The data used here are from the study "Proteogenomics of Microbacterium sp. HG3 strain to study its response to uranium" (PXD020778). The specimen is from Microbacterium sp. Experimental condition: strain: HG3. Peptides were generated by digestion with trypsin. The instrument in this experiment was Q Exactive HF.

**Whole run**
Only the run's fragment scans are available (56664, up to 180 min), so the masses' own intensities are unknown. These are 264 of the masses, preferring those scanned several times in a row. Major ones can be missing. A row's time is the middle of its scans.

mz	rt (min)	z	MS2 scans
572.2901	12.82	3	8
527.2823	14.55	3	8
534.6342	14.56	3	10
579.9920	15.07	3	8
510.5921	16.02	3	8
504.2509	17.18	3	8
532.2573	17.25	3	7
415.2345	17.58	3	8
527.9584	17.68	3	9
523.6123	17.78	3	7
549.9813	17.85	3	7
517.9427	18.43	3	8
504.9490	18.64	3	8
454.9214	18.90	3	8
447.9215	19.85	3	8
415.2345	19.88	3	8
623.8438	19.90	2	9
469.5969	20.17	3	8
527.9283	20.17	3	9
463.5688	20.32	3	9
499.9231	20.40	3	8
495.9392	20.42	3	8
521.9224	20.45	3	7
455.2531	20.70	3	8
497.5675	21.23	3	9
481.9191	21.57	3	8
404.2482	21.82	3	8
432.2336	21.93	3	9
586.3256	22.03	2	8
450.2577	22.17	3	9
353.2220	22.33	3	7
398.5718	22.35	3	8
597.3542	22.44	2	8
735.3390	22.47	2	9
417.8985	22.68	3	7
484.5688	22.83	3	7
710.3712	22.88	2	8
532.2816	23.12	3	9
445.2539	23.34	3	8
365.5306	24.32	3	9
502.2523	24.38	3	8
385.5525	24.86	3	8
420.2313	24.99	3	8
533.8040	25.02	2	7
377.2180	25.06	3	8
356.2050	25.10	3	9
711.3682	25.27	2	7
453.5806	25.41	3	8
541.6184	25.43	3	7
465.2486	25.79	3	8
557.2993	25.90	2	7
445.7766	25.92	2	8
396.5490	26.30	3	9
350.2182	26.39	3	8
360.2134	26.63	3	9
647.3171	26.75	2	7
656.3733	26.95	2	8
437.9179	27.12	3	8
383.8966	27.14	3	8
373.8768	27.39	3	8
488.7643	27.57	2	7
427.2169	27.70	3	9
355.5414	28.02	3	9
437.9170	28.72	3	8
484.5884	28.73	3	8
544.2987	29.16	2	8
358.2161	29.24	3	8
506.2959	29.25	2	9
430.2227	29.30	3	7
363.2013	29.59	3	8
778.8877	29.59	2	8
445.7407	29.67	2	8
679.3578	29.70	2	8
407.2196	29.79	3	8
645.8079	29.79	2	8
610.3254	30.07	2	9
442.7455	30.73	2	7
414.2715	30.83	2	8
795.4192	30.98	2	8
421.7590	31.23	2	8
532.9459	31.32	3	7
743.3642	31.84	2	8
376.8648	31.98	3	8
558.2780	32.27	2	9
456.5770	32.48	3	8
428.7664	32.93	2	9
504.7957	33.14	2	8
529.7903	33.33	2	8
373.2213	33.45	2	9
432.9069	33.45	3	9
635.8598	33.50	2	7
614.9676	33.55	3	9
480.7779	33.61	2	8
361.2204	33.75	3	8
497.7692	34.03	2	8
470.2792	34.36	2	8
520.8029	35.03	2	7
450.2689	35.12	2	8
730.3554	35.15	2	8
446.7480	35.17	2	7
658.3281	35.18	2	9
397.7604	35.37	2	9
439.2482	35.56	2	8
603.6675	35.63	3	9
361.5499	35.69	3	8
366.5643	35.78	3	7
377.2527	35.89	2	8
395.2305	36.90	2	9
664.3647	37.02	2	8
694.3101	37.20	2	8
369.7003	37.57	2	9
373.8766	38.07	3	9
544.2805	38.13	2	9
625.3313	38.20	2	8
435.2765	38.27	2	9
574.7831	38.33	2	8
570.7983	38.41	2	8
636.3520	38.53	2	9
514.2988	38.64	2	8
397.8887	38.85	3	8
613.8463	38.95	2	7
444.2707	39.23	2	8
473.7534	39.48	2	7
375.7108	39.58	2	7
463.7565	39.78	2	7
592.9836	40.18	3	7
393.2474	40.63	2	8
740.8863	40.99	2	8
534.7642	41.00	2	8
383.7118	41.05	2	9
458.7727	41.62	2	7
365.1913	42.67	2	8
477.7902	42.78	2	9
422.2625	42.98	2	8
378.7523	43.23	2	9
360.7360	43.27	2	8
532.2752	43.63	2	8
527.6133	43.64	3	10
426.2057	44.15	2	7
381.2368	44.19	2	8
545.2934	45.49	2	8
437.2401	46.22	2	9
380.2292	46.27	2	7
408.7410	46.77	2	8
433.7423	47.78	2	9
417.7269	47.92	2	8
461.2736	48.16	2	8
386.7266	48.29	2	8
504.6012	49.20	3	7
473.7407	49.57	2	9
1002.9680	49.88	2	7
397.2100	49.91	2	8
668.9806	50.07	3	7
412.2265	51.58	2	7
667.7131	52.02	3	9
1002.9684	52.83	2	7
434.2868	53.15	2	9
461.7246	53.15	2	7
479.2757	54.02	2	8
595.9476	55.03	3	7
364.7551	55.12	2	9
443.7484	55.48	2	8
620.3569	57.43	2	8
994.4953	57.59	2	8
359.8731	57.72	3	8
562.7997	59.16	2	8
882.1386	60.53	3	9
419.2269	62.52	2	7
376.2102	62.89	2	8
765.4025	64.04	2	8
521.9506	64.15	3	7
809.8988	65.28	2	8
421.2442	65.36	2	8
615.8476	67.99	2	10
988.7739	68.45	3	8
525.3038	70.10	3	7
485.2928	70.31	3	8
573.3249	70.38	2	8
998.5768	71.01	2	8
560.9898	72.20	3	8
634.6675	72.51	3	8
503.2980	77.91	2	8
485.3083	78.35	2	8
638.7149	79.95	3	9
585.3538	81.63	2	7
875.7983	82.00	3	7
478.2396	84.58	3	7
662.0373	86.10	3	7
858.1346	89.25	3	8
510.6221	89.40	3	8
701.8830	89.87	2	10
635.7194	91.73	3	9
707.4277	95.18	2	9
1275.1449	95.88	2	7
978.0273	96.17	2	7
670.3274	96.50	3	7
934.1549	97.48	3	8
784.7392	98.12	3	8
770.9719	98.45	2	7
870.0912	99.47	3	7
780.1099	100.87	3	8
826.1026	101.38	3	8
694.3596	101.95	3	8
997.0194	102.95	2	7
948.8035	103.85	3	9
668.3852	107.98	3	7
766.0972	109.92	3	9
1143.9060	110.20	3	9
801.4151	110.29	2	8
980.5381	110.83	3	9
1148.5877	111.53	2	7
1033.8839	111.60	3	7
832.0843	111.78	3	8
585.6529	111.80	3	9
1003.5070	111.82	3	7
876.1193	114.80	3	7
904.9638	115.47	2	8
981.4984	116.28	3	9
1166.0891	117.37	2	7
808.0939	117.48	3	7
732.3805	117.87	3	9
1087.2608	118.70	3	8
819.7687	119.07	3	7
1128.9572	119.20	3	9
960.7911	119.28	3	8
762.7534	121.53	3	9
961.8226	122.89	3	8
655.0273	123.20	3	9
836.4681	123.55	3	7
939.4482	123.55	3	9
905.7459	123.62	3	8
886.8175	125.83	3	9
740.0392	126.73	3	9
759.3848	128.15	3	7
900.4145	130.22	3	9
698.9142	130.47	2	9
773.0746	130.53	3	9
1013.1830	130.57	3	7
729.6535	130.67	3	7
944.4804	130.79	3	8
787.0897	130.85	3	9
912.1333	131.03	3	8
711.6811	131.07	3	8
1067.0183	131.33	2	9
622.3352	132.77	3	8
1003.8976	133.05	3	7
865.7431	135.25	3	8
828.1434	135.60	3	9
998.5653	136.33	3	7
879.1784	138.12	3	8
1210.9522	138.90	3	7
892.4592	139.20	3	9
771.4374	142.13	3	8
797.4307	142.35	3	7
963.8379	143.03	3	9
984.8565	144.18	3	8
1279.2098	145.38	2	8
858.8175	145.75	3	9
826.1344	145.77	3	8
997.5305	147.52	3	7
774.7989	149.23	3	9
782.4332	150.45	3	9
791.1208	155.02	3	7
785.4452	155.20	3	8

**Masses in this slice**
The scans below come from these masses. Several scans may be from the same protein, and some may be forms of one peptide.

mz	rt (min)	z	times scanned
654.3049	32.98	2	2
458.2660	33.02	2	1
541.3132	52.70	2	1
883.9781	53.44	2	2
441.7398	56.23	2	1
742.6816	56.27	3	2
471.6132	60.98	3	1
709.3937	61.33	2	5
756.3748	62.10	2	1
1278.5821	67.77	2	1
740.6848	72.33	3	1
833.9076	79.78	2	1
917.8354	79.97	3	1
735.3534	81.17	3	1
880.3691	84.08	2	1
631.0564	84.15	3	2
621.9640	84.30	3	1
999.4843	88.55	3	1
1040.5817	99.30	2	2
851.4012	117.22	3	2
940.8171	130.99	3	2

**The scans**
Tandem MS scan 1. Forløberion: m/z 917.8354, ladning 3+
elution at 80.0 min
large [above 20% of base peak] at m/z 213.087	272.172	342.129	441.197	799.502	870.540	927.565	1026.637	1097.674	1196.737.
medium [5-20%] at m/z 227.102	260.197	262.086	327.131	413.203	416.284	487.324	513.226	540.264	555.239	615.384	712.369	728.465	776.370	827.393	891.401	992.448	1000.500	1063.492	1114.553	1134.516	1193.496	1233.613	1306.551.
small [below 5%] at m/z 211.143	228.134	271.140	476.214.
Shortlist: unassigned

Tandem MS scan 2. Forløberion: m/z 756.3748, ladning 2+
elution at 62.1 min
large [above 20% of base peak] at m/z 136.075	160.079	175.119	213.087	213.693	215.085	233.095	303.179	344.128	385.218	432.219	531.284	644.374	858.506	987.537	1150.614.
Shortlist: {"MTEYETILVEQR": "99%"}
Identified fragments: imm. Y = 136.075; y1 = 175.119; b2-H2O = 215.085; b2 = 233.095; y2 = 303.179; b3-H2O = 344.128; y3 = 432.219; y4 = 531.284; y5 = 644.374; y7 = 858.506; y8 = 987.537; y9 = 1150.614

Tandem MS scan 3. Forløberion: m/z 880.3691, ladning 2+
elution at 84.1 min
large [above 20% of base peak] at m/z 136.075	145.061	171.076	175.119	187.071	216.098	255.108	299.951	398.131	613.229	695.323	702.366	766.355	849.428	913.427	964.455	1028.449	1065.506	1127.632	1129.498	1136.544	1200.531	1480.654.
Shortlist: {"SGAGGDDATDFAEM(+15.99)LMR": "50%", "SGAGGDDATDFAEMLM(+15.99)R": "45%"}
The site of the modification is ambiguous.
Identified fragments under the best match: b2 = 145.061; y1 = 175.119; internal DA = 187.071; b3 = 216.098; b4-H2O = 255.108; b8-H2O = 613.229; y5 = 695.323; y6 = 766.355; y7-CH4SO = 849.428; y7 = 913.427; y8-CH4SO = 964.455; y8 = 1028.449; y9-CH4SO = 1065.506; y9 = 1129.498; y10-CH4SO = 1136.544; y10 = 1200.531

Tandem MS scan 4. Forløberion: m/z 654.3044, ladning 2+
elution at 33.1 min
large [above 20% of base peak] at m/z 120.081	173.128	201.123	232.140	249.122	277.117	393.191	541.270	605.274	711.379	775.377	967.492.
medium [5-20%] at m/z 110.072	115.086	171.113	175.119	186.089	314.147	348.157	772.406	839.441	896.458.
Shortlist: {"FEAGQGIPDAM(+15.99)R": "99%"}
Identified fragments: imm. F = 120.081; internal GI = 171.113; y1 = 175.119; internal GQ = 186.089; a2 = 249.122; b2 = 277.117; internal AGQG = 314.147; b3 = 348.157; y3 = 393.191; y5-CH4SO = 541.270; y5 = 605.274; y7-CH4SO = 711.379; y7 = 775.377; y8-CH4SO = 839.441; y9-CH4SO = 896.458; y10-CH4SO = 967.492

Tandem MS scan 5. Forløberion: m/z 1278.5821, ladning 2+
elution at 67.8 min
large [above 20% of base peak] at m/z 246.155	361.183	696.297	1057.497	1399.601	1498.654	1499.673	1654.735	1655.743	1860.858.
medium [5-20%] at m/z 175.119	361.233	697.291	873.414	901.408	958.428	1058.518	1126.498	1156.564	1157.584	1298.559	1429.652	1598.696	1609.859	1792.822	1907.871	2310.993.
Shortlist: not identified
A peptide near this m/z would explain some peaks: TLDATFDHGVVTGDTITDGYDDAR [z=2] - y1 = 175.119; y2 = 246.155; y3 = 361.183; y6 = 696.297; b8 = 901.408; b9 = 958.428; b10 = 1057.497; y10 = 1126.498; b11 = 1156.564; y13 = 1399.601; b14 = 1429.652

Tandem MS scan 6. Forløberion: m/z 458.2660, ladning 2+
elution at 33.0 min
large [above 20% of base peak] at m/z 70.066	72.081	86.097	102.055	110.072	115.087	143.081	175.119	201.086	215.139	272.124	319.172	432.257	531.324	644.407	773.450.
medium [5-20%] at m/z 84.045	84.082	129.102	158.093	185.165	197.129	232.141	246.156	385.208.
Shortlist: {"AAELVLSGR": "99%"}
Identified fragments: imm. V = 72.081; imm. E-H2O = 84.045; imm. L/I = 86.097; imm. E = 102.055; a2 = 115.087; b2 = 143.081; y1-NH3 = 158.093; y1 = 175.119; internal AE = 201.086; y2 = 232.141; b3 = 272.124; y3 = 319.172; b4 = 385.208; y4 = 432.257; y5 = 531.324; y6 = 644.407; y7 = 773.450

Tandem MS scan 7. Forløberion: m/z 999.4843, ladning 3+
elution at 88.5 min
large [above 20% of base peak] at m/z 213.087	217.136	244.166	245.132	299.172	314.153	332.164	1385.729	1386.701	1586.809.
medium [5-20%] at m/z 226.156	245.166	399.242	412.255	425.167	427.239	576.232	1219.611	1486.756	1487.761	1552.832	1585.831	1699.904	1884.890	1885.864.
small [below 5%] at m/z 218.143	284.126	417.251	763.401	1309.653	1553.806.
Shortlist: {"IMSLPDPDPGEEYPHVNTQIFGTVDPK": "60%"}
Identified fragments: internal PD = 213.087; a2 = 217.136; y2-H2O = 226.156; y2 = 244.166; b2 = 245.132; internal PGE = 284.126; b3-H2O = 314.153; b3 = 332.164; internal PDPD = 425.167; b4-H2O = 427.239; internal PGEEY = 576.232; y7 = 763.401

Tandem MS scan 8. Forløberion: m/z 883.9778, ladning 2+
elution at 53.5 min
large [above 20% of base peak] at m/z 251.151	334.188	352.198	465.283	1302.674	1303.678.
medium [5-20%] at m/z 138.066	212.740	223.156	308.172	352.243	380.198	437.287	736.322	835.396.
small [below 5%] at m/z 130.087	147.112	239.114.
Shortlist: {"LTHLPTGIVVSMQNEK": "55%", "ITHLPTGIVVSMQNEK": "20%", "ITHLPTGLVVSMQNEK": "5%", "ITHIPTGLVVSMQNEK": "5%"}
These differ only by I and L, which have the same mass.
Identified fragments under the best match: y1-NH3 = 130.087; y1 = 147.112; internal HL-CO = 223.156; internal TH = 239.114; internal HL = 251.151; b3-H2O = 334.188; b3 = 352.198; a4 = 437.287; b4 = 465.283; y6 = 736.322; y7 = 835.396; y12 = 1302.674

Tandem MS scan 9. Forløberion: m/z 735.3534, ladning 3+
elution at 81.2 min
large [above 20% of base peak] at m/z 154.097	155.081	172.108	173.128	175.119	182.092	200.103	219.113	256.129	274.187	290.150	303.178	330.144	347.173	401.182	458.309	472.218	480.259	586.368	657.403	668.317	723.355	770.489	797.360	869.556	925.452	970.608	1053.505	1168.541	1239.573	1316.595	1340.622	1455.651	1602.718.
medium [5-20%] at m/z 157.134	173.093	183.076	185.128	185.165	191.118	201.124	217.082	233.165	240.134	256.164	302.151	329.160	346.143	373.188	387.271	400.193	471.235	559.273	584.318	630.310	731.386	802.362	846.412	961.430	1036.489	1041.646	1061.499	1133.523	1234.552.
Shortlist: {"QAFAALFDTADQKEGMSAFR": "98%"}
Identified fragments: internal TA-H2O = 155.081; internal AL-CO = 157.134; a2 = 172.108; internal TA = 173.093; y1 = 175.119; b2-H2O = 182.092; b2-NH3 = 183.076; internal AL = 185.128; internal AF-CO = 191.118; b2 = 200.103; internal DT = 217.082; internal AF = 219.113; internal AAL = 256.164; internal AFA = 290.150; b3-H2O = 329.160; b3-NH3 = 330.144; b3 = 347.173; b4-H2O = 400.193; b4-NH3 = 401.182; b5-H2O = 471.235; b5-NH3 = 472.218; y4 = 480.259; b6-H2O = 584.318; y6 = 668.317; b7-H2O = 731.386; y7 = 797.360; b8-H2O = 846.412; y8 = 925.452; y9-NH3 = 1036.489; y9 = 1053.505; b11-H2O = 1133.523; y10 = 1168.541; y11 = 1239.573; y12 = 1340.622; y13 = 1455.651; y14 = 1602.718
Looks chimeric with: KTDDVAGDGTTTATVLAQALVR [z=3] - y2 = 274.187; y3 = 387.271; y4 = 458.309; b5 = 559.273; y5 = 586.368; b6 = 630.310; y6 = 657.403; y7 = 770.489; b8 = 802.362; y8 = 869.556; y9 = 970.608; y10 = 1041.646

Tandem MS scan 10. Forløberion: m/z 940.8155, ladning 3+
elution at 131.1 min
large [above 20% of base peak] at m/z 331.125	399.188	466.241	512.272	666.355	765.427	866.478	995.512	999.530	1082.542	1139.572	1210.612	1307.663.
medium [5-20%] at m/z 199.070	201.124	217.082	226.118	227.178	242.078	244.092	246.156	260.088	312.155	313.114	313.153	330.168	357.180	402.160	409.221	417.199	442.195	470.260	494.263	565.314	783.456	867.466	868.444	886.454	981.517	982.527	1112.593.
Shortlist: {"DTLSLLDQLIAGSDAPAGSETVTVGYAR": "99%"}
Identified fragments: b2-H2O = 199.070; internal LS = 201.124; b2 = 217.082; internal PAG = 226.118; internal LL = 227.178; internal GSD-H2O = 242.078; internal DQ = 244.092; y2 = 246.156; internal GSD = 260.088; b3-H2O = 312.155; internal PAGS = 313.153; b3 = 330.168; internal AGSD = 331.125; internal LDQ = 357.180; b4-H2O = 399.188; y3 = 409.221; b4 = 417.199; internal PAGSE = 442.195; y4 = 466.241; internal LLDQ = 470.260; b5-H2O = 512.272; y5 = 565.314; y6 = 666.355; y7 = 765.427; y8 = 866.478; b8-H2O = 868.444; b8 = 886.454; b9-H2O = 981.517; b9-NH3 = 982.527; y9 = 995.512; b9 = 999.530; y10 = 1082.542; y11 = 1139.572; y12 = 1210.612; y13 = 1307.663

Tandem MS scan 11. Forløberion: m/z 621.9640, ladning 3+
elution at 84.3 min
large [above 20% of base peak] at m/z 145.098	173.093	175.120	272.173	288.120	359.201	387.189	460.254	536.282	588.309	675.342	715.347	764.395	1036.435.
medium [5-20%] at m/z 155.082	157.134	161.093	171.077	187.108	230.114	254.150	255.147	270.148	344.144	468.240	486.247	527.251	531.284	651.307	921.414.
Shortlist: {"TADVVSAALDDMSGATSPR": "99%"}
Identified fragments: a2 = 145.098; b2-H2O = 155.082; b2 = 173.093; y1 = 175.120; internal VS = 187.108; internal SAA = 230.114; y2-NH3 = 255.147; y2 = 272.173; b3 = 288.120; internal LDD = 344.144; y3 = 359.201; b4 = 387.189; y4 = 460.254; b5-H2O = 468.240; y5 = 531.284; y6 = 588.309; y7 = 675.342; y9 = 921.414; y10 = 1036.435

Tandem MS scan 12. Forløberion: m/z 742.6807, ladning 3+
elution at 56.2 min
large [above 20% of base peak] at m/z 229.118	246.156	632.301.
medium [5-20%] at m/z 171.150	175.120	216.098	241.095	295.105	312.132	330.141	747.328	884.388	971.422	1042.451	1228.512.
Shortlist: {"AGGGSLDVVEIDAASHN(+0.98)GVDDAR": "90%"}
Identified fragments: y1 = 175.120; internal LD = 229.118; y2 = 246.156; b5-H2O = 312.132; b5 = 330.141; y6 = 632.301; y7 = 747.328; y8 = 884.388; y9 = 971.422; y10 = 1042.451; y12 = 1228.512

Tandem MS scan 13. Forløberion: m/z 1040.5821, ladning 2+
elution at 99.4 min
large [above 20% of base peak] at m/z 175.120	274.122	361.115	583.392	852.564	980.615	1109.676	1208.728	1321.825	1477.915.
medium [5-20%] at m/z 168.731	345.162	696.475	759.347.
Shortlist: {"LC(+57.02)AEEGVIVEQGVLPLVVR": "99%"}
Identified fragments: y1 = 175.120; b2 = 274.122; b3 = 345.162; y5 = 583.392; y6 = 696.475; b7 = 759.347; y8 = 852.564; y9 = 980.615; y10 = 1109.676; y11 = 1208.728; y12 = 1321.825; y14 = 1477.915

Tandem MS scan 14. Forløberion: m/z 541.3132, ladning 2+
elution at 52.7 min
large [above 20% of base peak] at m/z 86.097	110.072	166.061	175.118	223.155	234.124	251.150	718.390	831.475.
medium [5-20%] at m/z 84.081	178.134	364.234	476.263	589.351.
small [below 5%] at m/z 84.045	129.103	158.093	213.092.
Shortlist: {"LHLELMVAR": "99%"}
Identified fragments: imm. E-H2O = 84.045; imm. L/I = 86.097; imm. H = 110.072; y1-NH3 = 158.093; y1 = 175.118; a2 = 223.155; b2 = 251.150; b3 = 364.234; y4 = 476.263; y5 = 589.351; y6 = 718.390; y7 = 831.475

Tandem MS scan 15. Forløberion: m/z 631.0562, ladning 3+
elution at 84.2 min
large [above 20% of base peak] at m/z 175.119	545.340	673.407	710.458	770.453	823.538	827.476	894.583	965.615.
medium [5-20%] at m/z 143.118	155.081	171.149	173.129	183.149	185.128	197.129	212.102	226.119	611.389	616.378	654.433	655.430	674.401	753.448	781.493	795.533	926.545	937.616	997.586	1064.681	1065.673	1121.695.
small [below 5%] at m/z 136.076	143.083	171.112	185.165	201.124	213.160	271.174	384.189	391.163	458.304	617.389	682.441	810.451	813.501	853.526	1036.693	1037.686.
Shortlist: {"LRDLIVIAAVGPGASAVLR": "99%"}
Identified fragments: internal AA = 143.083; internal AV-CO = 143.118; internal GP = 155.081; internal AV = 171.112; y1 = 175.119; internal IA = 185.128; internal IV-CO = 185.165; internal GPG = 212.102; internal IV = 213.160; internal PGA = 226.119; y2-NH3 = 271.174; internal PGASA = 384.189; y4 = 458.304; y5 = 545.340; b5 = 611.389; y6 = 616.378; y7 = 673.407; b6 = 710.458; y8 = 770.453; y9-NH3 = 810.451; b7 = 823.538; y9 = 827.476; b8 = 894.583; y10 = 926.545; a9 = 937.616; b9 = 965.615; y11 = 997.586; a10 = 1036.693; b10 = 1064.681; b11 = 1121.695

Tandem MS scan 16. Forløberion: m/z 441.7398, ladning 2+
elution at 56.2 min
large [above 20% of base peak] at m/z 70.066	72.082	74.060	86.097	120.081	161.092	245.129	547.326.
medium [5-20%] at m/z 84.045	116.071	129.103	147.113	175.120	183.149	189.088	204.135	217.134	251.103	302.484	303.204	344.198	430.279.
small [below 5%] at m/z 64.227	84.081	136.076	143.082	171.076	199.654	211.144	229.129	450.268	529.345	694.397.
Shortlist: {"TSFPFVGK": "99%"}
Identified fragments: imm. P = 70.066; imm. V = 72.082; a1 = 74.060; imm. K-NH3 = 84.081; imm. F = 120.081; y1-H2O = 129.103; y1 = 147.113; a2 = 161.092; b2-H2O = 171.076; b2 = 189.088; y2 = 204.135; internal FP-CO = 217.134; internal FP = 245.129; y3 = 303.204; internal PFV = 344.198; y4 = 450.268; y5 = 547.326; y6 = 694.397

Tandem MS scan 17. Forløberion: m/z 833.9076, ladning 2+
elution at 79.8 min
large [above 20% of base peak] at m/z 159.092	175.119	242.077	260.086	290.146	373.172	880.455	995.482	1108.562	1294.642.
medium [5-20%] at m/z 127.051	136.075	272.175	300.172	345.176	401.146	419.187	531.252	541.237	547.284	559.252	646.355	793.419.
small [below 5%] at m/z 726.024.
Shortlist: {"GSDLWLDSFVKEDR": "99%"}
Identified fragments: b2-H2O = 127.051; imm. W = 159.092; y1 = 175.119; b3-H2O = 242.077; b3 = 260.086; internal LW-CO = 272.175; y2 = 290.146; internal LW = 300.172; a4 = 345.176; b4 = 373.172; y3 = 419.187; a5 = 531.252; b5-H2O = 541.237; y4 = 547.284; b5 = 559.252; y5 = 646.355; y6 = 793.419; y7 = 880.455; y8 = 995.482; y9 = 1108.562; y10 = 1294.642

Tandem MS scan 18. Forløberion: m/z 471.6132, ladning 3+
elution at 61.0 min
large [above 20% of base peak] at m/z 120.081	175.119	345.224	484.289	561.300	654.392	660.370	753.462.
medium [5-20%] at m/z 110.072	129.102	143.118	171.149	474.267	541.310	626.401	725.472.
Shortlist: {"GRLVDLVSAVLDR": "90%"}
Identified fragments: y1 = 175.119; y4-H2O = 484.289; b5 = 541.310; a6 = 626.401; b6 = 654.392; y6 = 660.370; a7 = 725.472; b7 = 753.462

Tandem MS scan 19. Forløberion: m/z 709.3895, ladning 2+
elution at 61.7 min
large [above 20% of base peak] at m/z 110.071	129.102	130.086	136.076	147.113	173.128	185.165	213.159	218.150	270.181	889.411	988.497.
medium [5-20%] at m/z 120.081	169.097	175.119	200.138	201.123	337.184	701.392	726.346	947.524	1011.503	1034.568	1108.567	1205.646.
Shortlist: {"LVPPAAM(+15.99)LEYVAK": "90%"}
Identified fragments: y1-H2O = 129.102; y1-NH3 = 130.086; imm. Y = 136.076; y1 = 147.113; internal PA = 169.097; a2 = 185.165; y2-H2O = 200.138; y2-NH3 = 201.123; b2 = 213.159; y2 = 218.150; y9-CH4SO = 947.524; y9 = 1011.503; y10 = 1108.567

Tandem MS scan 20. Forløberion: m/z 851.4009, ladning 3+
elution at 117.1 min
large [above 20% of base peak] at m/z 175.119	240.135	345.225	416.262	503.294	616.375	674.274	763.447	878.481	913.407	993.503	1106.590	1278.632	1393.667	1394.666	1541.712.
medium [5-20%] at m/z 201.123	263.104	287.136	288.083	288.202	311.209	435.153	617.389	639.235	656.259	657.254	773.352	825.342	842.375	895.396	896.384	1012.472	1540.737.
Shortlist: {"TGQESGNPAAVFDGDLDDFISAGIR": "99%"}
Identified fragments: y1 = 175.119; internal IS = 201.123; internal PAA = 240.135; internal FD = 263.104; b3 = 287.136; internal DGD = 288.083; y2 = 288.202; y3 = 345.225; y4 = 416.262; internal FDGD = 435.153; y5 = 503.294; y6 = 616.375; b7-H2O = 656.259; b7-NH3 = 657.254; b7 = 674.274; y7 = 763.447; b9-NH3 = 825.342; b9 = 842.375; y8 = 878.481; b10-H2O = 895.396; b10-NH3 = 896.384; b10 = 913.407; y9 = 993.503; b11 = 1012.472; y10 = 1106.590; y12 = 1278.632; y13 = 1393.667; y13+i = 1394.666; y14 = 1540.737; b16-H2O = 1541.712

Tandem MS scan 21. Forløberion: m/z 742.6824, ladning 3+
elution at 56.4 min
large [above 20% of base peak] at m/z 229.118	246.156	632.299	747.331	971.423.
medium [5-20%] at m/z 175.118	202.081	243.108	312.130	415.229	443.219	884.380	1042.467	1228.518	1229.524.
The same precursor as scan 12 and at about the same time. Recurring here: scan 12's y1, y2, y6, y7, y8, y9, y10 and y12.
Shortlist: {"AGGGSLDVVEIDAASHN(+0.98)GVDDAR": "90%"}
Identified fragments: y1 = 175.118; internal GGS = 202.081; internal LD = 229.118; b4 = 243.108; y2 = 246.156; b5-H2O = 312.130; a6 = 415.229; b6 = 443.219; y6 = 632.299; y7 = 747.331; y8 = 884.380; y9 = 971.423; y10 = 1042.467; y12 = 1228.518; y12+i = 1229.524

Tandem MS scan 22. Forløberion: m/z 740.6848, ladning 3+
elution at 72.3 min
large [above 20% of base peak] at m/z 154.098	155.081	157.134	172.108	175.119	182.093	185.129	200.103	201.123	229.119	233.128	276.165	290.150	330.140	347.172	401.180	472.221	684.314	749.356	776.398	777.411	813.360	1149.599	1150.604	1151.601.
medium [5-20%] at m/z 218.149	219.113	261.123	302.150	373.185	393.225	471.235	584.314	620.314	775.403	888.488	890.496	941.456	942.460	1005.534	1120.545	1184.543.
Compared with scan 9, the neutral mass is about 15.99 Da heavier. The peaks in common include that scan's b2, b3 and y1. Moved by the same mass: that scan's y6 to 684.314, y7 to 813.360, y8 to 941.456, y10 to 1184.543.
Shortlist: {"QAFAALFDTADQKEGM(+15.99)SAFR": "90%"}
Identified fragments: a2 = 172.108; y1 = 175.119; b2-H2O = 182.093; b2 = 200.103; internal AFA = 290.150; b3-NH3 = 330.140; b3 = 347.172; y3 = 393.225; b4-NH3 = 401.180; y8^2 = 471.235; b5-NH3 = 472.221; b6-H2O = 584.314; y6-CH4SO = 620.314; y6 = 684.314; y7-CH4SO = 749.356; y7 = 813.360; y8 = 941.456; y8+i = 942.460; y10-CH4SO = 1120.545; y10 = 1184.543

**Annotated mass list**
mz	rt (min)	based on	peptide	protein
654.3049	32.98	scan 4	FEAGQGIPDAM(+15.99)R	-
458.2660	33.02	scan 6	AAELVLSGR	Probable enoyl-CoA hydratase echA8 (A0A4Y4BAR3)
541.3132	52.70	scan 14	LHLELMVAR	dnaX
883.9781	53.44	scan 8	LTHLPTGIVVSMQNEK (I or L uncertain)	prfB
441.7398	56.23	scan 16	TSFPFVGK	secF
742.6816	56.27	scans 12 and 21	AGGGSLDVVEIDAASHN(+0.98)GVDDAR	dnaX
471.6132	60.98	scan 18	GRLVDLVSAVLDR	-
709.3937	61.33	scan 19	LVPPAAM(+15.99)LEYVAK	dnaX
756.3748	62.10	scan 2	MTEYETILVEQR	Probable enoyl-CoA hydratase echA8 (A0A4Y4BAR3)
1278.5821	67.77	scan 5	unlabelled	-
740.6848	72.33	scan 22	QAFAALFDTADQKEGM(+15.99)SAFR	Probable enoyl-CoA hydratase echA8 (A0A4Y4BAR3)
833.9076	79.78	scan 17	GSDLWLDSFVKEDR	-
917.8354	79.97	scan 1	unlabelled	-
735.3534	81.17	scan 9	QAFAALFDTADQKEGMSAFR	Probable enoyl-CoA hydratase echA8 (A0A4Y4BAR3)
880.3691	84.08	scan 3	SGAGGDDATDFAEM(+15.99)LMR (site uncertain)	prfB
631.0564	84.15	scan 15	LRDLIVIAAVGPGASAVLR	dnaX
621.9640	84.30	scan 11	TADVVSAALDDMSGATSPR	dnaX
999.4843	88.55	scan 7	IMSLPDPDPGEEYPHVNTQIFGTVDPK (uncertain)	-
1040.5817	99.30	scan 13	LC(+57.02)AEEGVIVEQGVLPLVVR	dnaX
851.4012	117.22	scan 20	TGQESGNPAAVFDGDLDDFISAGIR	prfB
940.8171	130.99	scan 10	DTLSLLDQLIAGSDAPAGSETVTVGYAR	dnaX

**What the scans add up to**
- Scans 2, 6, 9 and 22: 3 peptides of Probable enoyl-CoA hydratase echA8 (MLI01_22990, A0A4Y4BAR3, Microbacterium maritypicum). These scans cover residues 1-12, 156-164 and 229-248 of its 258 residues.
- Scans 3, 8 and 20: 3 peptides of Peptide chain release factor 2 (prfB, A0ACD4BA32, Microbacterium maritypicum). These scans cover residues 133-149, 262-277 and 337-361 of its 369 residues.
- Scans 10, 11, 12, 13, 14, 15, 19 and 21: 7 peptides of DNA polymerase III subunit gamma/tau (dnaX, A0AAD3X525, Microbacterium maritypicum). These scans cover residues 84-106, 178-209, 217-244, 297-315 and 340-367 of its 759 residues.